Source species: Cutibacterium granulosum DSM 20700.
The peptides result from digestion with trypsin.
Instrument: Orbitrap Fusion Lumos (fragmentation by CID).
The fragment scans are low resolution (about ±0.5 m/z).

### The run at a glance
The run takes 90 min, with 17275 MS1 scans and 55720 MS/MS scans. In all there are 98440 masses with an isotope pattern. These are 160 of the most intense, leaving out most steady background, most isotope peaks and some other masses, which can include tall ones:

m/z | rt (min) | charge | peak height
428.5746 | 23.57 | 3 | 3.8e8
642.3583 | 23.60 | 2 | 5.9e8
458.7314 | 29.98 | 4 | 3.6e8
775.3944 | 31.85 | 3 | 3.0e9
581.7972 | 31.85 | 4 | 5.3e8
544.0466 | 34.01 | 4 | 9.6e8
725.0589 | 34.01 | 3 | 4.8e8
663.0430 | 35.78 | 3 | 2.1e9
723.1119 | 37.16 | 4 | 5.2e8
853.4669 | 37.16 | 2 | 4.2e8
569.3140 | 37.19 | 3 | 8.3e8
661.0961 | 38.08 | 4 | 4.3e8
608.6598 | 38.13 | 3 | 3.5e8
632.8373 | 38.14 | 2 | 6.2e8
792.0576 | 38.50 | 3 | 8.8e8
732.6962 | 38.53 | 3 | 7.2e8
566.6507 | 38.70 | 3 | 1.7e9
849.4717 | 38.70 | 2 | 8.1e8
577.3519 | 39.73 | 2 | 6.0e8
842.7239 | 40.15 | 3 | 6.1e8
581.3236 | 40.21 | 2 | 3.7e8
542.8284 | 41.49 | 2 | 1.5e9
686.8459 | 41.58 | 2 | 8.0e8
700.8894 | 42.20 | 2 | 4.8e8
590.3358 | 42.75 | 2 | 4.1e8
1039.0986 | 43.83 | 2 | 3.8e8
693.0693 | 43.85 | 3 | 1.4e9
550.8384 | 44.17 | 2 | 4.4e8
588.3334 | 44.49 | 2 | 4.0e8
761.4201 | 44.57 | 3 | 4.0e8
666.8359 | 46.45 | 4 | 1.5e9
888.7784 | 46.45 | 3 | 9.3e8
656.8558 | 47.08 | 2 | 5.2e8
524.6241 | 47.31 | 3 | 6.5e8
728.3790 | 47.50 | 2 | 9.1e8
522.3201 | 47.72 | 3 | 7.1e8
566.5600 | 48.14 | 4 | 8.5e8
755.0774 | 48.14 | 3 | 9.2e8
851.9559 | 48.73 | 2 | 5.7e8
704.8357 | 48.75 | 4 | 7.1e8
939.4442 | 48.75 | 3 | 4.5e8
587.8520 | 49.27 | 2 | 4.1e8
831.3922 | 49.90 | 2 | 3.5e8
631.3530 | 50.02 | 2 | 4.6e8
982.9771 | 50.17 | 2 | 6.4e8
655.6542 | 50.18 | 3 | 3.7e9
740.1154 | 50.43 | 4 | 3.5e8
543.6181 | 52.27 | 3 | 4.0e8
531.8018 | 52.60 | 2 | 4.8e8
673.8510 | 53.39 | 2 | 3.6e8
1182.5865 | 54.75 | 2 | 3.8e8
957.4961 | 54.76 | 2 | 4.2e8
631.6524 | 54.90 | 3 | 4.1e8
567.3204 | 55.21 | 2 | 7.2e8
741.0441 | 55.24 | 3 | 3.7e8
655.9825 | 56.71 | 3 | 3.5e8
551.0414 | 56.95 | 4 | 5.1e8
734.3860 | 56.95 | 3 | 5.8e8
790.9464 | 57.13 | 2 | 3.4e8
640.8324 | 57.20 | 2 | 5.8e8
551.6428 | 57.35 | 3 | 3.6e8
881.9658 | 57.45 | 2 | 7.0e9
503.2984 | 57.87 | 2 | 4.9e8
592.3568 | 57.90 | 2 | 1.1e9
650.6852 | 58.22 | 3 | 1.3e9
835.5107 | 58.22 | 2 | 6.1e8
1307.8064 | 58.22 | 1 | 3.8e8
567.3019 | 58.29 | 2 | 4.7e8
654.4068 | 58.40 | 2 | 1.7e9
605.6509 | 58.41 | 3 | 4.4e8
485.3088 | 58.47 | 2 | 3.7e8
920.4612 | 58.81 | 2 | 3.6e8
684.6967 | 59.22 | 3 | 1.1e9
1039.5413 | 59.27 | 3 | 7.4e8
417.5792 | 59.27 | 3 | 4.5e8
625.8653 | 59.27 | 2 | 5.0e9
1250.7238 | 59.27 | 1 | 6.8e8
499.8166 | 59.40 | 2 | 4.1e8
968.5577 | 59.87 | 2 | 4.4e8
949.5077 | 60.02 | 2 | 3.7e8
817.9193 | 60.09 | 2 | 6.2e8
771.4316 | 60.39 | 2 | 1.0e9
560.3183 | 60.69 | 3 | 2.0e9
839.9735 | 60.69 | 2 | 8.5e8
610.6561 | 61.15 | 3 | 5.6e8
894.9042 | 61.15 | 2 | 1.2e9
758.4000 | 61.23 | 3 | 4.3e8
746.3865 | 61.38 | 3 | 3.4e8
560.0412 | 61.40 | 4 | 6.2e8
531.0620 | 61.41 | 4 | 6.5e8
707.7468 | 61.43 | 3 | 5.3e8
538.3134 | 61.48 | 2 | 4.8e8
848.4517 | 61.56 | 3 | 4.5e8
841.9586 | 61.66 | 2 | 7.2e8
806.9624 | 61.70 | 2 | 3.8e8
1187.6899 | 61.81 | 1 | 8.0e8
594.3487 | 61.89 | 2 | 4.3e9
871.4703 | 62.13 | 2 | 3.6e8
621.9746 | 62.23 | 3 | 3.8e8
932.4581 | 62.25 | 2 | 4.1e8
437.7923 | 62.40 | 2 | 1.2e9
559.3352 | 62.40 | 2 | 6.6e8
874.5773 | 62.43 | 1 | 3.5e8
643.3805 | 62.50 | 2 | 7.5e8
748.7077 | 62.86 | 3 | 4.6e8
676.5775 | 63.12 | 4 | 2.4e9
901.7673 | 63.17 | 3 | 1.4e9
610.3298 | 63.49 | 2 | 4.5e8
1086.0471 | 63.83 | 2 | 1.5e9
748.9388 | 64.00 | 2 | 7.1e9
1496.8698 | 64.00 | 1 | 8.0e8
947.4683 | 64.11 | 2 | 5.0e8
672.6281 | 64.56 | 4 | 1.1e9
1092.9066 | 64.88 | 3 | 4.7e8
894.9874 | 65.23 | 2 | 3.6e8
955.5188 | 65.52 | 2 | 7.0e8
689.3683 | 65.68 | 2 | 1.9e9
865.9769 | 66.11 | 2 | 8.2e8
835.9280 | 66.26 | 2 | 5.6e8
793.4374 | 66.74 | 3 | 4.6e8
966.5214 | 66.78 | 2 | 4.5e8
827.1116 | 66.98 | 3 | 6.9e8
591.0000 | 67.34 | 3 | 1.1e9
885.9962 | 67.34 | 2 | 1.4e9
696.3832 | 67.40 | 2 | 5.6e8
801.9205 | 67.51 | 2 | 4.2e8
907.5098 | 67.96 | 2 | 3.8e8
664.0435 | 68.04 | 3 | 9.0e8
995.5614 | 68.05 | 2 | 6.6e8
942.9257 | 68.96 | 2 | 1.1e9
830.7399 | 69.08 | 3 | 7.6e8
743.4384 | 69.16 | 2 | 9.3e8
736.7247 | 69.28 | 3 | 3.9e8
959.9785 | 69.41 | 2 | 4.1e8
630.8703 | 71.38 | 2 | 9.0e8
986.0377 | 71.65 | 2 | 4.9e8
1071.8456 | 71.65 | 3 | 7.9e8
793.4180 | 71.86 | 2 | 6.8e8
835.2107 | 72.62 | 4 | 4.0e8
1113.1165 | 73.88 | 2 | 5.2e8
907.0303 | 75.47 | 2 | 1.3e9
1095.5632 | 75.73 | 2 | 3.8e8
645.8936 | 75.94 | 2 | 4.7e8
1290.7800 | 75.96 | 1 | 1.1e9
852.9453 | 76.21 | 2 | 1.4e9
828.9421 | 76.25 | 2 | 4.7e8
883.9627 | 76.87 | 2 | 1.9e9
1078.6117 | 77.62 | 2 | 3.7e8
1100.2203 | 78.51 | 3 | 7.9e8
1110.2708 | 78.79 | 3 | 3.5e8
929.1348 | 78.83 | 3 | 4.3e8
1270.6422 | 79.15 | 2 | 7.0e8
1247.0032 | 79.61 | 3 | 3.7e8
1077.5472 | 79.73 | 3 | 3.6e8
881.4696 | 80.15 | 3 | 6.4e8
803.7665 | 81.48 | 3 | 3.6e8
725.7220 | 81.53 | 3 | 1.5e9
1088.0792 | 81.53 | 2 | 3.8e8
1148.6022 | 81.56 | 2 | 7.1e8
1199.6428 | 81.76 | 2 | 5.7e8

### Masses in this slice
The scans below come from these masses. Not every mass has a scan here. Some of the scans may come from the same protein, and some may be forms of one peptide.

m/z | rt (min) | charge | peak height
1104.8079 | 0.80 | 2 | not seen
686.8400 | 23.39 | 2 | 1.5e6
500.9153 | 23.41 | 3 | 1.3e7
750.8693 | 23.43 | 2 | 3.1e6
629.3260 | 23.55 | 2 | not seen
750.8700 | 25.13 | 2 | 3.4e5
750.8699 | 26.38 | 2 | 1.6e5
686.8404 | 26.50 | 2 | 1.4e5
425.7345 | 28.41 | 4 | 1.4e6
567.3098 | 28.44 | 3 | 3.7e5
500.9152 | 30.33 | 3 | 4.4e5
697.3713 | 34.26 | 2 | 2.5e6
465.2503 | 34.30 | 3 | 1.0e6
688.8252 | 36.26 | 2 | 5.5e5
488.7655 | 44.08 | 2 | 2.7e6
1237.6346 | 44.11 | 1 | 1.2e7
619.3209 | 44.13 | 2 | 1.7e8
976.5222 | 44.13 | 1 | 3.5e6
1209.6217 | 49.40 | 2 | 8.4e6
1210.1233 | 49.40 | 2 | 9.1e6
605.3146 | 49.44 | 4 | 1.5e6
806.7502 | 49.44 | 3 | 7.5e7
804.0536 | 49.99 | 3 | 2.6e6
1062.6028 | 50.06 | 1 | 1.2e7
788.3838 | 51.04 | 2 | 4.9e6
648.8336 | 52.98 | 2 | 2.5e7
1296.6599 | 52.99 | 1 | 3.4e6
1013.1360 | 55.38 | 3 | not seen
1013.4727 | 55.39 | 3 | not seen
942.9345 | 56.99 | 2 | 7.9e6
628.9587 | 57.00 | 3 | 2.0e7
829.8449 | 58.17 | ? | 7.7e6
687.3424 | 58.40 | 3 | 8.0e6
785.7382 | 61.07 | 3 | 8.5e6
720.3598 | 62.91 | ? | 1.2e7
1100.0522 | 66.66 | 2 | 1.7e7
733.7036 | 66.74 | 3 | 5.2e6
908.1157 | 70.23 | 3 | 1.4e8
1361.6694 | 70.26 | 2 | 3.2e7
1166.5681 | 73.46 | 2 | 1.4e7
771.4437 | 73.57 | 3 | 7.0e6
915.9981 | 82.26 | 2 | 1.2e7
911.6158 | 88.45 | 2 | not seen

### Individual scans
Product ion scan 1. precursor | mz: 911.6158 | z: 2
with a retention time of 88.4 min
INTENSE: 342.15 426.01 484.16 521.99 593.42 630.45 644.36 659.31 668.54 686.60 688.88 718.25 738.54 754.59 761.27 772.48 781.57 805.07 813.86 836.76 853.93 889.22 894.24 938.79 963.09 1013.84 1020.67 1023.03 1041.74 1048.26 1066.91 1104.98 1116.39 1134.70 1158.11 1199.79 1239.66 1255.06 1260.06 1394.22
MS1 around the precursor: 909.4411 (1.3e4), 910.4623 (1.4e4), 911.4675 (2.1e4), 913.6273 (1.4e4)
What each peak is: -
Best hit: unassigned

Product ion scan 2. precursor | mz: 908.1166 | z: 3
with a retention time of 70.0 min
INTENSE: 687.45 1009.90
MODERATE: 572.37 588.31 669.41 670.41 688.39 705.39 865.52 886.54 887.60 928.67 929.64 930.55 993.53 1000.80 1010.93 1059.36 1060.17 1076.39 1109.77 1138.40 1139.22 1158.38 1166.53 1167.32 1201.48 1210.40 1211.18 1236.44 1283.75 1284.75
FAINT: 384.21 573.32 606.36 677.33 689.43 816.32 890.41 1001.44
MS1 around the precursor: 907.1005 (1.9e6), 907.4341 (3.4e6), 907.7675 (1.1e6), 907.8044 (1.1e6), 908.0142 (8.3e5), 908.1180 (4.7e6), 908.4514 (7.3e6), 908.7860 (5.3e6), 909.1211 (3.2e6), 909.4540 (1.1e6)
What each peak is:
| m/z | ion |
|---|---|
| 572.37 | y4 |
| 687.45 | y5 |
| 1009.90 | y18++ |
| 1059.36 | y19++ |
| 1109.77 | y20++ |
| 1138.40 | y21++ |
| 1166.53 | y22++ |
| 1210.40 | y23++ |
| 606.36 | b7 |
| 705.39 | b8 |
| 1076.39 | b22++ |
| 669.41 | y5-H2O |
| 1000.80 | y18-H2O++ |
| 588.31 | b7-H2O |
| 1284.75 | b14-H2O |
| 688.39 | y5 isotope |
Best hit: VGFSGGTVPGWLGSHGPSELLDYAYR
Chance of being right: 0.90
Protein: VWFA domain-containing protein (L860_00785, A0A9X5R3M5)

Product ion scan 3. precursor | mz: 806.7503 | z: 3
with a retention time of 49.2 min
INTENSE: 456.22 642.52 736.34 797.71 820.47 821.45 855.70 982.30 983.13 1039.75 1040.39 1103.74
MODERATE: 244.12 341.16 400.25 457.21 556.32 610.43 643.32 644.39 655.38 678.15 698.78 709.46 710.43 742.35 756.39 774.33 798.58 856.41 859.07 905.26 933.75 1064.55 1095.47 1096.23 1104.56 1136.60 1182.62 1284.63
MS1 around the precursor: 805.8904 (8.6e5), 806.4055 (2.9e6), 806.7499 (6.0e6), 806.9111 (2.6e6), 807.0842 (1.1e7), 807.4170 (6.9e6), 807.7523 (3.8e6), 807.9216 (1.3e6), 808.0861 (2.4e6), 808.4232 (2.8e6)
What each peak is:
| m/z | ion |
|---|---|
| 400.25 | y4 |
| 556.32 | y6 |
| 742.35 | y7 |
| 642.52 | y12++ |
| 678.15 | y13++ |
| 855.70 | y16++ |
| 905.26 | y17++ |
| 933.75 | y18++ |
| 982.30 | y19++ |
| 655.38 | y19+++ |
| 1039.75 | y20++ |
| 1103.74 | y21++ |
| 736.34 | y21+++ |
| 341.16 | b3 |
| 456.22 | b4 |
| 610.43 | b6 |
| 709.46 | b7 |
| 1064.55 | b10 |
| 457.21 | b4 isotope |
| 710.43 | b7 isotope |
Best hit: VIQDPGVVQQAPGSYHWGVPGAR
Chance of being right: 0.99
Protein: VWFA domain-containing protein (L860_00785, A0A9X5R3M5)

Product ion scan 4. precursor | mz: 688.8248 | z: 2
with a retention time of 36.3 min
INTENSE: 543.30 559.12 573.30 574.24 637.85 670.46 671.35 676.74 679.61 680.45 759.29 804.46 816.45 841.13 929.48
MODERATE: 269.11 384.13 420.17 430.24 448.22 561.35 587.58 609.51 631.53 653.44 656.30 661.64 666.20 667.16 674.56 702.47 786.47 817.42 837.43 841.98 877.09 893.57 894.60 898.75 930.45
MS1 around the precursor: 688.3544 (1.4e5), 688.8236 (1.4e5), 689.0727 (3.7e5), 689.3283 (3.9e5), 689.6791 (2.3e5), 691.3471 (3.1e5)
What each peak is:
| m/z | ion |
|---|---|
| 573.30 | y5 |
| 702.47 | y6 |
| 759.29 | y7 |
| 816.45 | y8 |
| 929.48 | y9 |
| 448.22 | b5 |
| 561.35 | b6 |
| 804.46 | b9 |
| 430.24 | b5-H2O |
| 543.30 | b6-H2O |
| 786.47 | b9-H2O |
| 420.17 | a5 |
| 679.61 | prec-H2O++ |
| 574.24 | y5 isotope |
| 817.42 | y8 isotope |
| 930.45 | y9 isotope |
Best hit: FGSGVLGGEPGRDE
Chance of being right: 0.90
Protein: Phosphopantetheine adenylyltransferase (coaD, U1F8X6)

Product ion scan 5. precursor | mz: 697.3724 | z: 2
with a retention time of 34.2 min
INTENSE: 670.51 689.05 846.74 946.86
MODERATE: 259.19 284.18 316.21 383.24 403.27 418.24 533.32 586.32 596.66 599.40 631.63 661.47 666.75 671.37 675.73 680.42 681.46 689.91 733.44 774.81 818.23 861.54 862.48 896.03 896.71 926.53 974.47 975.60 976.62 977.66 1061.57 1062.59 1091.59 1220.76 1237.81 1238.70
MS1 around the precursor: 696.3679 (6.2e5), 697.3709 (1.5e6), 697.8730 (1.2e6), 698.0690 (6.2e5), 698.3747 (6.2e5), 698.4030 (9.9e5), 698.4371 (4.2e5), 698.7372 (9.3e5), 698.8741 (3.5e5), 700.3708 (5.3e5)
What each peak is:
| m/z | ion |
|---|---|
| 533.32 | y5 |
| 661.47 | y6 |
| 976.62 | y9 |
| 1237.81 | y11 |
| 418.24 | b3 |
| 586.32 | b5 |
| 733.44 | b6 |
| 861.54 | b7 |
| 974.47 | b8 |
| 1061.57 | b9 |
| 259.19 | y2-NH3 |
| 316.21 | y3-NH3 |
| 403.27 | y4-NH3 |
| 1220.76 | y11-NH3 |
| 975.60 | b8 isotope |
| 977.66 | y9 isotope |
| 1238.70 | y11 isotope |
Best hit: RFNPAFQLSGTR
Chance of being right: 0.99
Protein: VWFA domain-containing protein (L860_00785, A0A9X5R3M5)

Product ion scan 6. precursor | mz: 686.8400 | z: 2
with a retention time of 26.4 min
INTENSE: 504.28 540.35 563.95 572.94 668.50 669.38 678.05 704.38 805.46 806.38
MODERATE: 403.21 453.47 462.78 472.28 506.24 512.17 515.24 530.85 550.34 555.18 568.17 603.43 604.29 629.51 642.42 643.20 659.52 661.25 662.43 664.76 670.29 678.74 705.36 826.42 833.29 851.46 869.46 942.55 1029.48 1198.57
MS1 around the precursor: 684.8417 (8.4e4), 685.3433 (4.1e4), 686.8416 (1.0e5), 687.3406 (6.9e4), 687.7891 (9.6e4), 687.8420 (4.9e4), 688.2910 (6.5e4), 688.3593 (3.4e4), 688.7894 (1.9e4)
What each peak is:
| m/z | ion |
|---|---|
| 504.28 | y4 |
| 603.43 | y5 |
| 704.38 | y6 |
| 805.46 | y7 |
| 942.55 | y8 |
| 1029.48 | y9 |
| 515.24 | y9++ |
| 572.94 | y10++ |
| 629.51 | y11++ |
| 568.17 | b5 |
| 669.38 | b6 |
| 869.46 | b8 |
| 1198.57 | b11 |
| 462.78 | y8-H2O++ |
| 563.95 | y10-H2O++ |
| 550.34 | b5-H2O |
| 851.46 | b8-H2O |
| 540.35 | a5 |
| 678.05 | prec-H2O++ |
| 670.29 | b6 isotope |
| 806.38 | y7 isotope |
Best hit: DIDSHTTVTVER
Chance of being right: 0.99
Protein: VWFA domain-containing protein (L860_00785, A0A9X5R3M5)

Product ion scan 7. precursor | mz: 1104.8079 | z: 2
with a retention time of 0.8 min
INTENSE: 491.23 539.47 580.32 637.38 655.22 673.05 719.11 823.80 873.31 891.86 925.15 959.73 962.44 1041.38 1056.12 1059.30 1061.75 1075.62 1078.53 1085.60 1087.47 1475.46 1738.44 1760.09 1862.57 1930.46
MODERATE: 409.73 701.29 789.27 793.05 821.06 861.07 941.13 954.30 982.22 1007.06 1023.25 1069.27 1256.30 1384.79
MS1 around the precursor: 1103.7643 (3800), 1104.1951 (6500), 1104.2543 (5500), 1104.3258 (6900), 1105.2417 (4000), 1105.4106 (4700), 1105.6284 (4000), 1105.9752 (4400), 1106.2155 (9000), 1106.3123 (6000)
What each peak is: -
Best hit: unidentified

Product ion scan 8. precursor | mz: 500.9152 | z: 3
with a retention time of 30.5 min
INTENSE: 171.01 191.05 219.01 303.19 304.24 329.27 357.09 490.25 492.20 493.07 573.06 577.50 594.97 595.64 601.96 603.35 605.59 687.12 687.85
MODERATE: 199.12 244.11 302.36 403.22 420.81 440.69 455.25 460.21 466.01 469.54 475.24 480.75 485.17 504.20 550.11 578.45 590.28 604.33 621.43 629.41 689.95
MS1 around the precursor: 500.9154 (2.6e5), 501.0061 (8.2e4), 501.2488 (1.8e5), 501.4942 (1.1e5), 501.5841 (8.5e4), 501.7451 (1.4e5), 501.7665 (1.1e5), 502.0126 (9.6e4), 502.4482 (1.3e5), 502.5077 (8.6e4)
Compared with scan 6, this peptide measures about 128.06 Da heavier. Shared peaks include that scan's y4, y5, y10++ and y11++.
What each peak is:
| m/z | ion |
|---|---|
| 504.20 | y4 |
| 603.35 | y5 |
| 302.36 | y5++ |
| 573.06 | y10++ |
| 629.41 | y11++ |
| 687.12 | y12++ |
| 244.11 | b3 |
| 357.09 | b4 |
| 550.11 | b11++ |
| 403.22 | y3 or y7++ |
| 604.33 | y5 isotope |
Best hit: GADIDSHTTVTVER
Chance of being right: 0.99
Protein: VWFA domain-containing protein (L860_00785, A0A9X5R3M5)

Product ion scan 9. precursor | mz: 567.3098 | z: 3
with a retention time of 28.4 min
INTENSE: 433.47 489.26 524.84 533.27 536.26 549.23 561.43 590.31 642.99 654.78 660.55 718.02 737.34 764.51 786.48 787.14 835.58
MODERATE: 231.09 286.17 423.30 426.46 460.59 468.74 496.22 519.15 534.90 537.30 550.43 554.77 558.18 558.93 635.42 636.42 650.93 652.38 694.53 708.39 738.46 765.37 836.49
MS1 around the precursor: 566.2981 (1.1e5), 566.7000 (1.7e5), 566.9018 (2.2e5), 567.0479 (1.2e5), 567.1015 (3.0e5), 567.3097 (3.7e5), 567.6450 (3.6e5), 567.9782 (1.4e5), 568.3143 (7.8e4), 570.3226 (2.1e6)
What each peak is:
| m/z | ion |
|---|---|
| 423.30 | y3 |
| 536.26 | y4 |
| 635.42 | y5 |
| 764.51 | y6 |
| 835.58 | y7 |
| 660.55 | y11++ |
| 718.02 | y12++ |
| 786.48 | y13++ |
| 496.22 | b4 |
| 737.34 | b6 |
| 433.47 | b7++ |
| 468.74 | b8++ |
| 533.27 | b9++ |
| 561.43 | prec-H2O+++ |
| 537.30 | y4 isotope |
| 738.46 | b6 isotope |
| 836.49 | y7 isotope |
Best hit: KHDDQLKAEVITFR
Chance of being right: 0.99
Protein: VWFA domain-containing protein (L860_00785, A0A9X5R3M5)

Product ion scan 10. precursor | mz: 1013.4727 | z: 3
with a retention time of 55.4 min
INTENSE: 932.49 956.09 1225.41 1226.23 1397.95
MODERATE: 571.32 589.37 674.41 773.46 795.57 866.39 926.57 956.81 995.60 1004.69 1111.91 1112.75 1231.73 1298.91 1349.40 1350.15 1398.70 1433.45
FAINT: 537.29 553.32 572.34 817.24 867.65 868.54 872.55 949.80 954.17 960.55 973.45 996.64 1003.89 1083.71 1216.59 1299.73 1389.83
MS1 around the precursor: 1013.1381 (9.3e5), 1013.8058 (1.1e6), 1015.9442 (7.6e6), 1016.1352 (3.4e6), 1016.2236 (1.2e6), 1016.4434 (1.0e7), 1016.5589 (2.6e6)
What each peak is:
| m/z | ion |
|---|---|
| 537.29 | y4 |
| 674.41 | y5 |
| 773.46 | y6 |
| 973.45 | y8 |
| 1225.41 | y21++ |
| 817.24 | y21+++ |
| 1298.91 | y22++ |
| 1349.40 | y23++ |
| 1397.95 | y24++ |
| 932.49 | y24+++ |
| 1433.45 | y25++ |
| 956.09 | y25+++ |
| 589.37 | b6 |
| 571.32 | b6-H2O |
| 572.34 | b6-H2O isotope |
Best hit: TAAPTFPEGMEHWSSSYGQTVVHYAQR at M+1
Chance of being right: 0.95
Runners-up: TAAPTFPEGMEHWSSSYGQ[Deamidated]TVVHYAQR 0.05
Protein: RNA methyltransferase, RsmD family protein (H641_08410, U1GAU0)

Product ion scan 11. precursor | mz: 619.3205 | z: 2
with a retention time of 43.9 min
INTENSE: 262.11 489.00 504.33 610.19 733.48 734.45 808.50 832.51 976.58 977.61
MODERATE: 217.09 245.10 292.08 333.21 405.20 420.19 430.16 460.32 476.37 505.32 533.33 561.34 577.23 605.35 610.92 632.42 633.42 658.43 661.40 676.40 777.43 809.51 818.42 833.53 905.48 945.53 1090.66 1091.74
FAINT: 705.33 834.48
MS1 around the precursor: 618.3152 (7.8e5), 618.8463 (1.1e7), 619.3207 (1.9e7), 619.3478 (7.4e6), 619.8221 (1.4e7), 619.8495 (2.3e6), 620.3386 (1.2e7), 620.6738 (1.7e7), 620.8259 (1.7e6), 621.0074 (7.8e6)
Against scan 5, this peptide measures about 156.10 Da lighter. Shared peaks include scan 5's y5, y6 and y9. Shifted by that mass: scan 5's b3 to 262.11 (b2 here), b5 to 430.16 (b4 here), b6 to 577.23 (b5 here), b7 to 705.33 (b6 here), b8 to 818.42 (b7 here).
What each peak is:
| m/z | ion |
|---|---|
| 333.21 | y3 |
| 420.19 | y4 |
| 533.33 | y5 |
| 661.40 | y6 |
| 808.50 | y7 |
| 405.20 | y7++ |
| 976.58 | y9 |
| 489.00 | y9++ |
| 1090.66 | y10 |
| 262.11 | b2 |
| 430.16 | b4 |
| 577.23 | b5 |
| 705.33 | b6 |
| 818.42 | b7 |
| 905.48 | b8 |
| 245.10 | b2-NH3 |
| 945.53 | b9-NH3 |
| 610.19 | prec-H2O++ |
| 809.51 | y7 isotope |
| 977.61 | y9 isotope |
| 1091.74 | y10 isotope |
Best hit: FNPAFQLSGTR
Chance of being right: 0.99
Protein: VWFA domain-containing protein (L860_00785, A0A9X5R3M5)

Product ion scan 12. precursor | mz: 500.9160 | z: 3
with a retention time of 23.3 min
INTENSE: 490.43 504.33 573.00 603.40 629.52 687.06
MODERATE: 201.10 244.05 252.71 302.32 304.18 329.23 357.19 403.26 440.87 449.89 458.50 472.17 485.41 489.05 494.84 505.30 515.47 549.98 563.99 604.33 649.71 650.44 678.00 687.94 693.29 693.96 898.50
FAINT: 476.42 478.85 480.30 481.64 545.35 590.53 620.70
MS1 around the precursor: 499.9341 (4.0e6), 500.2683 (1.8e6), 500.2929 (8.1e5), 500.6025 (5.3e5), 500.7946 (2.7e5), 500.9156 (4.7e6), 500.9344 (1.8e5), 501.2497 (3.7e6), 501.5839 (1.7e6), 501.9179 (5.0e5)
Same precursor as scan 8, but 7 min earlier. The peaks in common include that scan's b4, b11++, y4, y5, y5++, y10++, y11++ and y12++.
What each peak is:
| m/z | ion |
|---|---|
| 304.18 | y2 |
| 403.26 | y3 |
| 504.33 | y4 |
| 252.71 | y4++ |
| 603.40 | y5 |
| 302.32 | y5++ |
| 515.47 | y9++ |
| 573.00 | y10++ |
| 629.52 | y11++ |
| 687.06 | y12++ |
| 244.05 | b3 |
| 357.19 | b4 |
| 472.17 | b5 |
| 898.50 | b9 |
| 449.89 | b9++ |
| 549.98 | b11++ |
| 563.99 | y10-H2O++ |
| 678.00 | y12-H2O++ |
| 440.87 | b9-H2O++ |
| 490.43 | b10-H2O++ |
| 590.53 | b12-H2O++ |
| 329.23 | a4 |
| 505.30 | y4 isotope |
| 604.33 | y5 isotope |
Best hit: GADIDSHTTVTVER
Chance of being right: 0.99
Protein: VWFA domain-containing protein (L860_00785, A0A9X5R3M5)

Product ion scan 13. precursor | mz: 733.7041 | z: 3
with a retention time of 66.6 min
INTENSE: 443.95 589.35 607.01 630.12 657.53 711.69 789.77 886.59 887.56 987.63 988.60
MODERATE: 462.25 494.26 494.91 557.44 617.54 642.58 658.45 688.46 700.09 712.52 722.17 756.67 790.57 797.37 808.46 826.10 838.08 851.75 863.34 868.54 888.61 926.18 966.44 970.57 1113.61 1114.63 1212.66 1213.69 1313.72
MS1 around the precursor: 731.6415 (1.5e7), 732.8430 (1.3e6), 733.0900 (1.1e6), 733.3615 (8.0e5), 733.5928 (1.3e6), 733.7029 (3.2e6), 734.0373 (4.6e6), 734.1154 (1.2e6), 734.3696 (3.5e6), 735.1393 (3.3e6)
What each peak is:
| m/z | ion |
|---|---|
| 589.35 | y5 |
| 688.46 | y6 |
| 886.59 | y8 |
| 443.95 | y8++ |
| 987.63 | y9 |
| 617.54 | y11++ |
| 808.46 | b9 |
| 966.44 | b11 |
| 1113.61 | b12 |
| 557.44 | b12++ |
| 1212.66 | b13 |
| 607.01 | b13++ |
| 1313.72 | b14 |
| 657.53 | b14++ |
| 756.67 | b16++ |
| 868.54 | y8-H2O |
| 970.57 | y9-NH3 |
| 462.25 | b5-H2O |
| 887.56 | y8 isotope |
| 988.60 | y9 isotope |
| 1114.63 | b12 isotope |
| 1213.69 | b13 isotope |
Best hit: SAASYGGDVSAFVTPTVTEALR
Chance of being right: 0.90
Protein: Phosphopantetheine adenylyltransferase (coaD, U1F8X6)

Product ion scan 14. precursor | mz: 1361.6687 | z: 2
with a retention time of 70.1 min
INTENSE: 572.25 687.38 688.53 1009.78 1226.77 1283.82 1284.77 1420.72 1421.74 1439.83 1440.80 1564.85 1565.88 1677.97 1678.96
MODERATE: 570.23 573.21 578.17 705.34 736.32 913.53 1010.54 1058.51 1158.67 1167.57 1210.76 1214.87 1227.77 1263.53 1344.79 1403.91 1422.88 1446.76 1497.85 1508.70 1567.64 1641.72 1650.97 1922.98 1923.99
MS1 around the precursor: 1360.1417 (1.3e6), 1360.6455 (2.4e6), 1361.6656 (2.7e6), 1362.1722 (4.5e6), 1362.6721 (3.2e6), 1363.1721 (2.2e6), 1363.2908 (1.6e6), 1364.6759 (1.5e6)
The same neutral mass as scan 2, at another charge and at about the same time. Recurring here: that scan's b8, y4, y5 and y18++.
What each peak is:
| m/z | ion |
|---|---|
| 572.25 | y4 |
| 687.38 | y5 |
| 913.53 | y7 |
| 1226.77 | y10 |
| 1283.82 | y11 |
| 1420.72 | y12 |
| 1564.85 | y14 |
| 1677.97 | y15 |
| 1009.78 | y18++ |
| 705.34 | b8 |
| 1158.67 | b12 |
| 1439.83 | b15 |
| 1922.98 | b20 |
| 573.21 | y4 isotope |
| 688.53 | y5 isotope |
| 1227.77 | y10 isotope |
| 1284.77 | y11 isotope |
| 1421.74 | y12 isotope |
| 1565.88 | y14 isotope |
| 1678.96 | y15 isotope |
| 1923.99 | b20 isotope |
Best hit: VGFSGGTVPGWLGSHGPSELLDYAYR
Chance of being right: 0.90
Protein: VWFA domain-containing protein (L860_00785, A0A9X5R3M5)

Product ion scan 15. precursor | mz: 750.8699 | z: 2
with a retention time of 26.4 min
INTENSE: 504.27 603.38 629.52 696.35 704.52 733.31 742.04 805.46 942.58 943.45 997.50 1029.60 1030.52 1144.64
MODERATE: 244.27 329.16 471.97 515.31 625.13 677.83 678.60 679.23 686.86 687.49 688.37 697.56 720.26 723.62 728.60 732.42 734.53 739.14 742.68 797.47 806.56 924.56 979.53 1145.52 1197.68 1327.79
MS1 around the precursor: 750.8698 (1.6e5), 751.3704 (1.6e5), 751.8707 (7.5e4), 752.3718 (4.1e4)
The same neutral mass as scan 12, in a different charge state, but 3 min later. Recurring here: that scan's b3, y4, y5, y9++, y11++ and y12++.
What each peak is:
| m/z | ion |
|---|---|
| 504.27 | y4 |
| 603.38 | y5 |
| 704.52 | y6 |
| 805.46 | y7 |
| 942.58 | y8 |
| 471.97 | y8++ |
| 1029.60 | y9 |
| 515.31 | y9++ |
| 1144.64 | y10 |
| 629.52 | y11++ |
| 686.86 | y12++ |
| 244.27 | b3 |
| 696.35 | b7 |
| 797.47 | b8 |
| 997.50 | b10 |
| 1197.68 | b12 |
| 924.56 | y8-H2O |
| 979.53 | b10-H2O |
| 329.16 | a4 |
| 742.04 | prec-H2O++ |
| 806.56 | y7 isotope |
| 943.45 | y8 isotope |
| 1030.52 | y9 isotope |
| 1145.52 | y10 isotope |
Best hit: GADIDSHTTVTVER
Chance of being right: 0.99
Protein: VWFA domain-containing protein (L860_00785, A0A9X5R3M5)

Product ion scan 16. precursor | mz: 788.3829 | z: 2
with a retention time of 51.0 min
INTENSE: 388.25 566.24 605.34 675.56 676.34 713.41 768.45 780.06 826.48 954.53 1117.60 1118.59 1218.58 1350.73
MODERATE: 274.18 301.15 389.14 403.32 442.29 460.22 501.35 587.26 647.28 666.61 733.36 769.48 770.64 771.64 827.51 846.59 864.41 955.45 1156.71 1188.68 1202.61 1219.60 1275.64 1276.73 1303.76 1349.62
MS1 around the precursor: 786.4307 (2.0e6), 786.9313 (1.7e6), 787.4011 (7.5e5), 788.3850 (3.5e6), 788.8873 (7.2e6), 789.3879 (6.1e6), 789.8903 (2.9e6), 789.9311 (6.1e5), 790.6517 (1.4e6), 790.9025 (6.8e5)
What each peak is: -
Best hit: unknown

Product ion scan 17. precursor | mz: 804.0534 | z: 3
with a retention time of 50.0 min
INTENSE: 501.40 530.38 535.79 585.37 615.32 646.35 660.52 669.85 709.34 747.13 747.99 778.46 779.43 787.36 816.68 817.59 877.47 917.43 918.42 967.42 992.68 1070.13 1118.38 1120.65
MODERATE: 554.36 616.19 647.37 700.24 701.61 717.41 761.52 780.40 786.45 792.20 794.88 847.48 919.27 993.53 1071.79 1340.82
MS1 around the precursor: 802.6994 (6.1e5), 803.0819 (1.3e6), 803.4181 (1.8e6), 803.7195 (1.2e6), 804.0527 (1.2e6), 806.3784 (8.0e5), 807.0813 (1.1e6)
What each peak is: -
Best hit: no reliable match

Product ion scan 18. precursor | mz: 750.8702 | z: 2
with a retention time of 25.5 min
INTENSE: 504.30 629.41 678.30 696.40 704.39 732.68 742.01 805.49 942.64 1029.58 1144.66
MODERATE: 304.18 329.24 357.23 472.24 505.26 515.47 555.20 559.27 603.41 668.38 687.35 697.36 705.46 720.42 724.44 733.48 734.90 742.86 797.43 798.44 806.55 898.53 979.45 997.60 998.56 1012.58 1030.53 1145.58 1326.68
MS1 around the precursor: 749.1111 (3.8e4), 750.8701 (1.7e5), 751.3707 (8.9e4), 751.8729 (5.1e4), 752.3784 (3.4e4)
Same neutral mass as scan 12, at another charge, but 2 min later. The peaks in common include that scan's b4, b5, b9, y2, y4, y5, y9++ and y11++.
What each peak is:
| m/z | ion |
|---|---|
| 304.18 | y2 |
| 504.30 | y4 |
| 603.41 | y5 |
| 704.39 | y6 |
| 805.49 | y7 |
| 942.64 | y8 |
| 1029.58 | y9 |
| 515.47 | y9++ |
| 1144.66 | y10 |
| 629.41 | y11++ |
| 357.23 | b4 |
| 472.24 | b5 |
| 559.27 | b6 |
| 696.40 | b7 |
| 797.43 | b8 |
| 898.53 | b9 |
| 997.60 | b10 |
| 1326.68 | b13 |
| 1012.58 | y9-NH3 |
| 678.30 | b7-H2O |
| 979.45 | b10-H2O |
| 329.24 | a4 |
| 668.38 | a7 |
| 742.01 | prec-H2O++ |
| 505.26 | y4 isotope |
| 697.36 | b7 isotope |
| 705.46 | y6 isotope |
| 798.44 | b8 isotope |
| 806.55 | y7 isotope |
| 998.56 | b10 isotope |
| 1030.53 | y9 isotope |
| 1145.58 | y10 isotope |
Best hit: GADIDSHTTVTVER
Chance of being right: 0.99
Protein: VWFA domain-containing protein (L860_00785, A0A9X5R3M5)

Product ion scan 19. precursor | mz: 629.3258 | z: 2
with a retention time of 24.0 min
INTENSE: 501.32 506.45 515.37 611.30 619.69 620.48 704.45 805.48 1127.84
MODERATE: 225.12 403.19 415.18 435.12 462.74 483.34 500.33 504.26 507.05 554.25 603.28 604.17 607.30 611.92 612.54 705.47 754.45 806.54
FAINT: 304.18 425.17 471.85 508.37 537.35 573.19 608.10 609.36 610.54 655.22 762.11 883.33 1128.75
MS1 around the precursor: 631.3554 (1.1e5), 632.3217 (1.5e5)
Compared with scan 6, the neutral mass is about 115.03 Da lighter. The peaks in common include scan 6's y4, y5, y6, y7 and y9++. Shifted by that mass: scan 6's b6 to 554.25 (b5 here), b8 to 754.45 (b7 here).
What each peak is:
| m/z | ion |
|---|---|
| 304.18 | y2 |
| 403.19 | y3 |
| 504.26 | y4 |
| 603.28 | y5 |
| 704.45 | y6 |
| 805.48 | y7 |
| 471.85 | y8++ |
| 515.37 | y9++ |
| 554.25 | b5 |
| 655.22 | b6 |
| 754.45 | b7 |
| 462.74 | y8-H2O++ |
| 506.45 | y9-H2O++ |
| 435.12 | b4-H2O |
| 425.17 | a4 |
| 620.48 | prec-H2O++ |
| 705.47 | y6 isotope |
| 806.54 | y7 isotope |
Best hit: IDSHTTVTVER
Chance of being right: 0.99
Protein: VWFA domain-containing protein (L860_00785, A0A9X5R3M5)

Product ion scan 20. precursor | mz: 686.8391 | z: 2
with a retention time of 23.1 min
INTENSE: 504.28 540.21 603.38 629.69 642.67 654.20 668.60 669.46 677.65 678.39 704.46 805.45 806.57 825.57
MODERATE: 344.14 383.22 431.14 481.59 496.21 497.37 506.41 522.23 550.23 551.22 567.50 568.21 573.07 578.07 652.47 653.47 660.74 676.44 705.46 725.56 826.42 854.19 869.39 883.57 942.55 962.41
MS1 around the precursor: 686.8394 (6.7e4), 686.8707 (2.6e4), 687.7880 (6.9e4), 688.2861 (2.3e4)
The same precursor as scan 6, but 3 min earlier. The peaks in common include that scan's b5, b8, y4, y5, y6, y7, y8 and y10++.
What each peak is:
| m/z | ion |
|---|---|
| 504.28 | y4 |
| 603.38 | y5 |
| 704.46 | y6 |
| 805.45 | y7 |
| 942.55 | y8 |
| 573.07 | y10++ |
| 344.14 | b3 |
| 431.14 | b4 |
| 568.21 | b5 |
| 869.39 | b8 |
| 550.23 | b5-H2O |
| 540.21 | a5 |
| 677.65 | prec-H2O++ |
| 705.46 | y6 isotope |
| 806.57 | y7 isotope |
Best hit: DIDSHTTVTVER
Chance of being right: 0.99
Protein: VWFA domain-containing protein (L860_00785, A0A9X5R3M5)

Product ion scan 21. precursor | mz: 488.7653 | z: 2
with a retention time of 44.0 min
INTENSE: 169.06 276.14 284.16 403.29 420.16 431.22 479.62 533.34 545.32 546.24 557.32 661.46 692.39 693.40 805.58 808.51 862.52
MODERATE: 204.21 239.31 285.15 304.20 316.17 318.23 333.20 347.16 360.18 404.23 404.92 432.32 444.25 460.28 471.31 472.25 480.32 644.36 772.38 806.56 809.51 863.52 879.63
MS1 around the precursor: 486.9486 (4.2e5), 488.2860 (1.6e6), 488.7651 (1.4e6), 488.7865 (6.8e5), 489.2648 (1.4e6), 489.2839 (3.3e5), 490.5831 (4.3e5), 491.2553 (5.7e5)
Against scan 11, the neutral mass is about 261.11 Da lighter. The peaks in common include that scan's y3, y4, y5, y6, y7 and y7++. Shifted by that mass: scan 11's b4 to 169.06 (b2 here), b5 to 316.17 (b3 here), b6 to 444.25 (b4 here), b7 to 557.32 (b5 here), b8 to 644.36 (b6 here).
What each peak is:
| m/z | ion |
|---|---|
| 276.14 | y2 |
| 333.20 | y3 |
| 420.16 | y4 |
| 533.34 | y5 |
| 661.46 | y6 |
| 808.51 | y7 |
| 404.92 | y7++ |
| 169.06 | b2 |
| 316.17 | b3 |
| 444.25 | b4 |
| 557.32 | b5 |
| 644.36 | b6 |
| 479.62 | prec-H2O++ |
| 809.51 | y7 isotope |
Best hit: PAFQLSGTR
Chance of being right: 0.99
Protein: VWFA domain-containing protein (L860_00785, A0A9X5R3M5)

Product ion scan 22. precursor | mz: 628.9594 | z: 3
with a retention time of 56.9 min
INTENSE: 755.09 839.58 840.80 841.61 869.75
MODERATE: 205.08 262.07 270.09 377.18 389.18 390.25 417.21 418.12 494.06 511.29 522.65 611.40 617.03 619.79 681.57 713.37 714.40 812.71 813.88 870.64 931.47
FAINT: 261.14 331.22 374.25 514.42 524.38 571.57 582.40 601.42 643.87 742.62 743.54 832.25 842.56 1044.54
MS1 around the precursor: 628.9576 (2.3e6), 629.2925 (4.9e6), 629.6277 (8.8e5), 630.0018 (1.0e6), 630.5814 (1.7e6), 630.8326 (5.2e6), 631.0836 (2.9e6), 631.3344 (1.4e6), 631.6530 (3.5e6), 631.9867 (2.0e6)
What each peak is:
| m/z | ion |
|---|---|
| 261.14 | y2 |
| 374.25 | y3 |
| 511.29 | y4 |
| 582.40 | y5 |
| 713.37 | y6 |
| 681.57 | y11++ |
| 755.09 | y12++ |
| 840.80 | y14++ |
| 205.08 | b2 |
| 262.07 | b3 |
| 377.18 | b4 |
| 931.47 | b8 |
| 1044.54 | b9 |
| 522.65 | b9++ |
| 812.71 | y13++ or b14++ |
| 869.75 | b15++ or y15++ |
Best hit: FGGDFDYELQMAHLNK
Chance of being right: 0.99
Protein: Phosphopantetheine adenylyltransferase (coaD, U1F8X6)

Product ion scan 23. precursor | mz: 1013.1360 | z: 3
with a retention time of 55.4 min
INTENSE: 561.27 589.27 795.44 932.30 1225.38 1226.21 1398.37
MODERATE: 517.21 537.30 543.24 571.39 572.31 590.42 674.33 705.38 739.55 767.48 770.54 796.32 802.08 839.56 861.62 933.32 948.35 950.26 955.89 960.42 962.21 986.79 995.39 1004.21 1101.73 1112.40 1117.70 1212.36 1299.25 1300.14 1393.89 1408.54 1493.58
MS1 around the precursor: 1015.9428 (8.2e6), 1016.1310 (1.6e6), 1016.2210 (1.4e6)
What each peak is:
| m/z | ion |
|---|---|
| 537.30 | y4 |
| 674.33 | y5 |
| 1101.73 | y9 |
| 1408.54 | y12 |
| 1112.40 | y19++ |
| 1225.38 | y21++ |
| 932.30 | y24+++ |
| 955.89 | y25+++ |
| 589.27 | b6 |
| 739.55 | y13-H2O++ |
| 571.39 | b6-H2O |
| 561.27 | a6 |
| 590.42 | b6 isotope |
Best hit: TAAPTFPEGMEHWSSSYGQTVVHYAQR
Chance of being right: 0.60
Protein: RNA methyltransferase, RsmD family protein (H641_08410, U1GAU0), if the peptide is right

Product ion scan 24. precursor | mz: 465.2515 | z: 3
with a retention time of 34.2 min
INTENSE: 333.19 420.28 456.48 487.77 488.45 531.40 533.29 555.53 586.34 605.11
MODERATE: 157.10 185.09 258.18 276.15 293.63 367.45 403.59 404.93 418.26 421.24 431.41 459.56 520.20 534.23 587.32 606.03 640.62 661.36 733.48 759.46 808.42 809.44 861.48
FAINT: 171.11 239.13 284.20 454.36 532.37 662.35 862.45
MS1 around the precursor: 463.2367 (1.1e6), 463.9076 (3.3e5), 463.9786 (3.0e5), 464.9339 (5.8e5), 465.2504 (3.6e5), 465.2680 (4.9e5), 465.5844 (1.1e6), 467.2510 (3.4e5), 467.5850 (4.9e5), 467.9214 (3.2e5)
Same neutral mass as scan 5, at another charge and at about the same time. Shared peaks include that scan's b3, b5, b6, b7, y5 and y6.
What each peak is:
| m/z | ion |
|---|---|
| 276.15 | y2 |
| 333.19 | y3 |
| 420.28 | y4 |
| 533.29 | y5 |
| 661.36 | y6 |
| 808.42 | y7 |
| 404.93 | y7++ |
| 418.26 | b3 |
| 586.34 | b5 |
| 293.63 | b5++ |
| 733.48 | b6 |
| 367.45 | b6++ |
| 861.48 | b7 |
| 487.77 | b8++ |
| 531.40 | b9++ |
| 157.10 | y1-H2O |
| 431.41 | b7++ or y8-H2O++ |
| 459.56 | prec-H2O+++ |
| 421.24 | y4 isotope |
| 534.23 | y5 isotope |
| 587.32 | b5 isotope |
| 662.35 | y6 isotope |
| 809.44 | y7 isotope |
Best hit: RFNPAFQLSGTR
Chance of being right: 0.99
Protein: VWFA domain-containing protein (L860_00785, A0A9X5R3M5)

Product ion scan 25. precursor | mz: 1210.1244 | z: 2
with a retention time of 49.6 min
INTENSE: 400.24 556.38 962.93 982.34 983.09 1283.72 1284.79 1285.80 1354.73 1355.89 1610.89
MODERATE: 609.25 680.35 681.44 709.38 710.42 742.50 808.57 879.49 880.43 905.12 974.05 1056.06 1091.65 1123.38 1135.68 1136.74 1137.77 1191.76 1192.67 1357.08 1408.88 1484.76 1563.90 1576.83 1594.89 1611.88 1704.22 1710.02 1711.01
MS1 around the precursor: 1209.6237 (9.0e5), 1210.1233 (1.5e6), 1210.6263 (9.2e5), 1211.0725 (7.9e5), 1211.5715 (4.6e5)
What each peak is:
| m/z | ion |
|---|---|
| 400.24 | y4 |
| 556.38 | y6 |
| 742.50 | y7 |
| 879.49 | y8 |
| 1283.72 | y12 |
| 1354.73 | y13 |
| 1610.89 | y15 |
| 1710.02 | y16 |
| 905.12 | y17++ |
| 982.34 | y19++ |
| 709.38 | b7 |
| 808.57 | b8 |
| 1135.68 | b11 |
| 681.44 | a7 |
| 880.43 | y8 isotope |
| 1355.89 | y13 isotope |
| 1611.88 | y15 isotope |
Best hit: VIQDPGVVQQAPGSYHWGVPGAR at M+1
Chance of being right: 0.85
Protein: VWFA domain-containing protein (L860_00785, A0A9X5R3M5)

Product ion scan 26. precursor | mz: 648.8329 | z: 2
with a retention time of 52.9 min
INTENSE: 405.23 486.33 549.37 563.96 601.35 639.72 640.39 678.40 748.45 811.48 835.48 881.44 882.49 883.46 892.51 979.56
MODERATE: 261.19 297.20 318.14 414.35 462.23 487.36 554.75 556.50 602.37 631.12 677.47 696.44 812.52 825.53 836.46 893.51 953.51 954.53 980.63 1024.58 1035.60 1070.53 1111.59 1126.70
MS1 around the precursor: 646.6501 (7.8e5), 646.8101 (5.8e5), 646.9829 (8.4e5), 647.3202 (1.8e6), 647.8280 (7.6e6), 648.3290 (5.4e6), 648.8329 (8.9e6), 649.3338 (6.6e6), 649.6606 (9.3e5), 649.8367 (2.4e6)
What each peak is:
| m/z | ion |
|---|---|
| 486.33 | y4 |
| 601.35 | y5 |
| 748.45 | y6 |
| 835.48 | y7 |
| 892.51 | y8 |
| 979.56 | y9 |
| 1126.70 | y10 |
| 563.96 | y10++ |
| 318.14 | b3 |
| 405.23 | b4 |
| 462.23 | b5 |
| 549.37 | b6 |
| 696.44 | b7 |
| 811.48 | b8 |
| 678.40 | b7-H2O |
| 639.72 | prec-H2O++ |
| 487.36 | y4 isotope |
| 602.37 | y5 isotope |
| 812.52 | b8 isotope |
| 836.46 | y7 isotope |
| 893.51 | y8 isotope |
| 980.63 | y9 isotope |
Best hit: AVFSGSFDPITR
Chance of being right: 0.99
Protein: Phosphopantetheine adenylyltransferase (coaD, U1F8X6)

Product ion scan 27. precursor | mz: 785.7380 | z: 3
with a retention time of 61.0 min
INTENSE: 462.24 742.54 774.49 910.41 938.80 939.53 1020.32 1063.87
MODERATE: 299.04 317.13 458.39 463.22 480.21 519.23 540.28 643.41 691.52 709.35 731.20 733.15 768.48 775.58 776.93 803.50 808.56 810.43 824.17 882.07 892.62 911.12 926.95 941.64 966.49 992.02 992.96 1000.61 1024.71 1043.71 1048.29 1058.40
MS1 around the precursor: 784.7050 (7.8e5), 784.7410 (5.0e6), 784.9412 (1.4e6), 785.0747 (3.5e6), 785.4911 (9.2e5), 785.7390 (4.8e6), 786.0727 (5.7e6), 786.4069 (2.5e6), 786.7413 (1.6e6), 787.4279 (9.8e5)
What each peak is:
| m/z | ion |
|---|---|
| 731.20 | y13++ |
| 774.49 | y14++ |
| 824.17 | y15++ |
| 910.41 | y17++ |
| 938.80 | y18++ |
| 1020.32 | y19++ |
| 1063.87 | y20++ |
| 733.15 | y21+++ |
| 317.13 | b4 |
| 480.21 | b5 |
| 709.35 | b8 |
| 808.56 | b9 |
| 966.49 | b11 |
| 1024.71 | y9-H2O |
| 299.04 | b4-H2O |
| 462.24 | b5-H2O |
| 519.23 | b6-H2O |
| 463.22 | b5-H2O isotope |
Best hit: SAASYGGDVSAFVTPTVTEALRR
Chance of being right: 0.90
Protein: Phosphopantetheine adenylyltransferase (coaD, U1F8X6)

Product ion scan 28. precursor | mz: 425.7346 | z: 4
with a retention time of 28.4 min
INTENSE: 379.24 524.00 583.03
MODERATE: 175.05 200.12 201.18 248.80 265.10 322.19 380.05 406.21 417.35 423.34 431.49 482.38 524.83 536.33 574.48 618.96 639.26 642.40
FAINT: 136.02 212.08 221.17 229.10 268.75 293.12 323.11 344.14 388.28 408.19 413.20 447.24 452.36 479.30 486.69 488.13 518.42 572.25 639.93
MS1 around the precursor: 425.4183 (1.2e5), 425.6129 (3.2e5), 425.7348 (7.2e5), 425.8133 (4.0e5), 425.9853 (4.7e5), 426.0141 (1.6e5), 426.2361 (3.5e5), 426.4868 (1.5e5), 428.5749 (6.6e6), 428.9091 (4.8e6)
What each peak is:
| m/z | ion |
|---|---|
| 175.05 | y1 |
| 322.19 | y2 |
| 423.34 | y3 |
| 536.33 | y4 |
| 482.38 | y8++ |
| 583.03 | b10++ |
Best hit: KHDDQLKAEVITFR
Chance of being right: 0.99
Protein: VWFA domain-containing protein (L860_00785, A0A9X5R3M5)

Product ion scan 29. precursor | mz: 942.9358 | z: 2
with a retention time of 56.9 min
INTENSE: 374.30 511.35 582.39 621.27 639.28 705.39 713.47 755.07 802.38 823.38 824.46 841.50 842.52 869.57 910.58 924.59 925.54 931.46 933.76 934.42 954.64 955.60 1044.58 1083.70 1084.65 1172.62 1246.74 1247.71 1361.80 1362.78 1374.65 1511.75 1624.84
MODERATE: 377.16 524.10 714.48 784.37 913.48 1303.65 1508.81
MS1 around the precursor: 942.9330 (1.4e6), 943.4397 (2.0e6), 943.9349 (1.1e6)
Same neutral mass as scan 22, at another charge and at about the same time. Shared peaks include scan 22's b4, b8, b9, y3, y4, y5, y6 and y12++.
What each peak is:
| m/z | ion |
|---|---|
| 374.30 | y3 |
| 511.35 | y4 |
| 582.39 | y5 |
| 713.47 | y6 |
| 841.50 | y7 |
| 954.64 | y8 |
| 1083.70 | y9 |
| 1246.74 | y10 |
| 1361.80 | y11 |
| 1508.81 | y12 |
| 755.07 | y12++ |
| 869.57 | y15++ |
| 377.16 | b4 |
| 639.28 | b6 |
| 802.38 | b7 |
| 931.46 | b8 |
| 1044.58 | b9 |
| 1172.62 | b10 |
| 1303.65 | b11 |
| 1374.65 | b12 |
| 1511.75 | b13 |
| 1624.84 | b14 |
| 621.27 | b6-H2O |
| 784.37 | b7-H2O |
| 913.48 | b8-H2O |
| 934.42 | prec-H2O++ |
| 714.48 | y6 isotope |
| 842.52 | y7 isotope |
| 955.60 | y8 isotope |
| 1084.65 | y9 isotope |
| 1247.71 | y10 isotope |
| 1362.78 | y11 isotope |
Best hit: FGGDFDYELQMAHLNK
Chance of being right: 0.99
Protein: Phosphopantetheine adenylyltransferase (coaD, U1F8X6)

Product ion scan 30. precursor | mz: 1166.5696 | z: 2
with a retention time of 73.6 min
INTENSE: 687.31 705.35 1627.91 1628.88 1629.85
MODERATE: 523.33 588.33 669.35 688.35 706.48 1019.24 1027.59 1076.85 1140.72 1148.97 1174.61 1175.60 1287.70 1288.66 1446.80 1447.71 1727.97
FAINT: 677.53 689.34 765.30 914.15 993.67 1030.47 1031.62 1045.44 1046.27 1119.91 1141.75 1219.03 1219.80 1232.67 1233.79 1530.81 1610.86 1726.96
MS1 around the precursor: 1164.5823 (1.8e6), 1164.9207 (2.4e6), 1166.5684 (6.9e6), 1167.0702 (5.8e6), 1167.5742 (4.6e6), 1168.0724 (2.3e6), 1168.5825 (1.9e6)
Against scan 14, the neutral mass is about 390.20 Da lighter. Recurring here: scan 14's b8. Shifted by that mass: that scan's y7 to 523.33 (y4 here), y12 to 1030.47 (y9 here), y14 to 1174.61 (y11 here), y15 to 1287.70 (y12 here).
What each peak is:
| m/z | ion |
|---|---|
| 523.33 | y4 |
| 1030.47 | y9 |
| 1174.61 | y11 |
| 1287.70 | y12 |
| 1530.81 | y14 |
| 1627.91 | y15 |
| 1726.96 | y16 |
| 705.35 | b8 |
| 1045.44 | b11 |
| 588.33 | b7-H2O |
| 687.31 | b8-H2O |
| 1027.59 | b11-H2O |
| 1140.72 | b12-H2O |
| 677.53 | a8 |
| 688.35 | b8-H2O isotope |
| 706.48 | b8 isotope |
| 1031.62 | y9 isotope |
| 1141.75 | b12-H2O isotope |
| 1175.60 | y11 isotope |
| 1628.88 | y15 isotope |
Best hit: VGFSGGTVPGWLGSHGPSELLDY
Chance of being right: 0.90
Protein: VWFA domain-containing protein (L860_00785, A0A9X5R3M5)

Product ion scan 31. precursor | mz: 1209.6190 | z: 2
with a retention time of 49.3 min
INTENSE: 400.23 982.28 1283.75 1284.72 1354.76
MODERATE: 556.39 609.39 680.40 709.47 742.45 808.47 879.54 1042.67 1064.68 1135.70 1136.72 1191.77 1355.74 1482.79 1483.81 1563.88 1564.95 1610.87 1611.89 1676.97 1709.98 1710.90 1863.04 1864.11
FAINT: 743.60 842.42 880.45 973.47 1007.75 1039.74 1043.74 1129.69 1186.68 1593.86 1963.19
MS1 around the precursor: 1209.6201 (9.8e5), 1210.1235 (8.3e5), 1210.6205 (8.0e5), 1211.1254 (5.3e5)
The same neutral mass as scan 3, in a different charge state and at about the same time. Recurring here: that scan's b7, b10, y4, y6, y7, y19++ and y20++.
What each peak is:
| m/z | ion |
|---|---|
| 400.23 | y4 |
| 556.39 | y6 |
| 742.45 | y7 |
| 879.54 | y8 |
| 1042.67 | y9 |
| 1129.69 | y10 |
| 1186.68 | y11 |
| 1283.75 | y12 |
| 1354.76 | y13 |
| 1482.79 | y14 |
| 1610.87 | y15 |
| 1709.98 | y16 |
| 1963.19 | y19 |
| 982.28 | y19++ |
| 1039.74 | y20++ |
| 709.47 | b7 |
| 808.47 | b8 |
| 1064.68 | b10 |
| 1135.70 | b11 |
| 1676.97 | b16 |
| 1863.04 | b17 |
| 1593.86 | y15-NH3 |
| 743.60 | y7 isotope |
| 880.45 | y8 isotope |
| 1043.74 | y9 isotope |
| 1136.72 | b11 isotope |
| 1284.72 | y12 isotope |
| 1355.74 | y13 isotope |
| 1483.81 | y14 isotope |
| 1611.89 | y15 isotope |
| 1710.90 | y16 isotope |
| 1864.11 | b17 isotope |
Best hit: VIQDPGVVQQAPGSYHWGVPGAR
Chance of being right: 0.99
Protein: VWFA domain-containing protein (L860_00785, A0A9X5R3M5)

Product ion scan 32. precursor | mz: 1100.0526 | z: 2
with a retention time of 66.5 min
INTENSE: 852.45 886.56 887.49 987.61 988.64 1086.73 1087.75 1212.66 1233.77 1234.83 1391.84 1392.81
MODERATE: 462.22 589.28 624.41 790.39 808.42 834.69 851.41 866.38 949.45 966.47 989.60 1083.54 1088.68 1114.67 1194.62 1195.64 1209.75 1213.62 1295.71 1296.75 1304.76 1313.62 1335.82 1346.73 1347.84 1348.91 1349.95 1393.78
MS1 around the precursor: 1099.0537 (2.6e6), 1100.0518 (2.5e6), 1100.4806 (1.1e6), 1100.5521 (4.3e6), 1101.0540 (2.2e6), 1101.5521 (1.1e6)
Same neutral mass as scan 13, in a different charge state and at about the same time. Shared peaks include scan 13's b9, b11, b13, b14, y5, y8 and y9.
What each peak is:
| m/z | ion |
|---|---|
| 589.28 | y5 |
| 886.56 | y8 |
| 987.61 | y9 |
| 1086.73 | y10 |
| 1233.77 | y11 |
| 1304.76 | y12 |
| 1391.84 | y13 |
| 808.42 | b9 |
| 966.47 | b11 |
| 1212.66 | b13 |
| 1313.62 | b14 |
| 462.22 | b5-H2O |
| 790.39 | b9-H2O |
| 1194.62 | b13-H2O |
| 1295.71 | b14-H2O |
| 887.49 | y8 isotope |
| 988.64 | y9 isotope |
| 1087.75 | y10 isotope |
| 1213.62 | b13 isotope |
| 1296.75 | b14-H2O isotope |
Best hit: SAASYGGDVSAFVTPTVTEALR
Chance of being right: 0.90
Protein: Phosphopantetheine adenylyltransferase (coaD, U1F8X6)

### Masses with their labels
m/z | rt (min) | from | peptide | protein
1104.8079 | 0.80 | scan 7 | unknown | -
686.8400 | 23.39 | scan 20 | DIDSHTTVTVER | VWFA domain-containing protein (A0A9X5R3M5)
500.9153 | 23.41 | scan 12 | GADIDSHTTVTVER | VWFA domain-containing protein (A0A9X5R3M5)
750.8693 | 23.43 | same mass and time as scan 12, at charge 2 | GADIDSHTTVTVER | VWFA domain-containing protein (A0A9X5R3M5)
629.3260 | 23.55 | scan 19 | IDSHTTVTVER | VWFA domain-containing protein (A0A9X5R3M5)
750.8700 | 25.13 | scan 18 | GADIDSHTTVTVER | VWFA domain-containing protein (A0A9X5R3M5)
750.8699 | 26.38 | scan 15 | GADIDSHTTVTVER | VWFA domain-containing protein (A0A9X5R3M5)
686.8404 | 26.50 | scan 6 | DIDSHTTVTVER | VWFA domain-containing protein (A0A9X5R3M5)
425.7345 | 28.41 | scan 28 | KHDDQLKAEVITFR | VWFA domain-containing protein (A0A9X5R3M5)
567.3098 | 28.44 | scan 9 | KHDDQLKAEVITFR | VWFA domain-containing protein (A0A9X5R3M5)
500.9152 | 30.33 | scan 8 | GADIDSHTTVTVER | VWFA domain-containing protein (A0A9X5R3M5)
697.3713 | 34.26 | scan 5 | RFNPAFQLSGTR | VWFA domain-containing protein (A0A9X5R3M5)
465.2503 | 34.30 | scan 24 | RFNPAFQLSGTR | VWFA domain-containing protein (A0A9X5R3M5)
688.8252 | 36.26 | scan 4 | FGSGVLGGEPGRDE | coaD
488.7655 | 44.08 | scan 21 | PAFQLSGTR | VWFA domain-containing protein (A0A9X5R3M5)
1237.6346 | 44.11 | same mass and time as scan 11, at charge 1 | FNPAFQLSGTR | VWFA domain-containing protein (A0A9X5R3M5)
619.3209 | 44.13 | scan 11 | FNPAFQLSGTR | VWFA domain-containing protein (A0A9X5R3M5)
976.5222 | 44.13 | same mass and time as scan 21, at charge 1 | PAFQLSGTR | VWFA domain-containing protein (A0A9X5R3M5)
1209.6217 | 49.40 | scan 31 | VIQDPGVVQQAPGSYHWGVPGAR | VWFA domain-containing protein (A0A9X5R3M5)
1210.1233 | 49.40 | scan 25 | VIQDPGVVQQAPGSYHWGVPGAR at M+1 | VWFA domain-containing protein (A0A9X5R3M5)
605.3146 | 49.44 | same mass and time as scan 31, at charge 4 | VIQDPGVVQQAPGSYHWGVPGAR | VWFA domain-containing protein (A0A9X5R3M5)
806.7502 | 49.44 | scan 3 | VIQDPGVVQQAPGSYHWGVPGAR | VWFA domain-containing protein (A0A9X5R3M5)
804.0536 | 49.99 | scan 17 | unknown | -
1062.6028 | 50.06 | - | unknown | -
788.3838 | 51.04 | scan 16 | unknown | -
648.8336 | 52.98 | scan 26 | AVFSGSFDPITR | coaD
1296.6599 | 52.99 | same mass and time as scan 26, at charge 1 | AVFSGSFDPITR | coaD
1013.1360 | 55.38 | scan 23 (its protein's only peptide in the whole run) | TAAPTFPEGMEHWSSSYGQTVVHYAQR (uncertain) | RNA methyltransferase, RsmD family protein (U1GAU0), if the peptide is right (rests on one peptide)
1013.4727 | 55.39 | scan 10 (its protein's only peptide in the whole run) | TAAPTFPEGMEHWSSSYGQTVVHYAQR at M+1 | RNA methyltransferase, RsmD family protein (U1GAU0) (rests on one peptide)
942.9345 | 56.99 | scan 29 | FGGDFDYELQMAHLNK | coaD
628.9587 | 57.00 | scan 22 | FGGDFDYELQMAHLNK | coaD
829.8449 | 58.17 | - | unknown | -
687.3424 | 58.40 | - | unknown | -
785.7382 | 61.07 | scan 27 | SAASYGGDVSAFVTPTVTEALRR | coaD
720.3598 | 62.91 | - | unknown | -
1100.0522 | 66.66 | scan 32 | SAASYGGDVSAFVTPTVTEALR | coaD
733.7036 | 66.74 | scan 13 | SAASYGGDVSAFVTPTVTEALR | coaD
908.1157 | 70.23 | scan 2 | VGFSGGTVPGWLGSHGPSELLDYAYR | VWFA domain-containing protein (A0A9X5R3M5)
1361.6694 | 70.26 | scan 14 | VGFSGGTVPGWLGSHGPSELLDYAYR | VWFA domain-containing protein (A0A9X5R3M5)
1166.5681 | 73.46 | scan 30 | VGFSGGTVPGWLGSHGPSELLDY | VWFA domain-containing protein (A0A9X5R3M5)
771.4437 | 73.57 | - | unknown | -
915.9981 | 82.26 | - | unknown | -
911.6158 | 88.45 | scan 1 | unknown | -

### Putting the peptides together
- Scans 2, 3, 5, 6, 8, 9, 11, 12, 14, 15, 18, 19, 20, 21, 24, 25, 28, 30 and 31: 10 peptides of VWFA domain-containing protein (L860_00785, A0A9X5R3M5). These scans cover residues 25-63, 170-192 and 243-268 of its 874 residues.
- Scans 4, 13, 22, 26, 27, 29 and 32: 5 peptides of Phosphopantetheine adenylyltransferase (coaD, U1F8X6). These scans cover residues 3-14, 90-105, 131-153 and 155-168 of its 168 residues.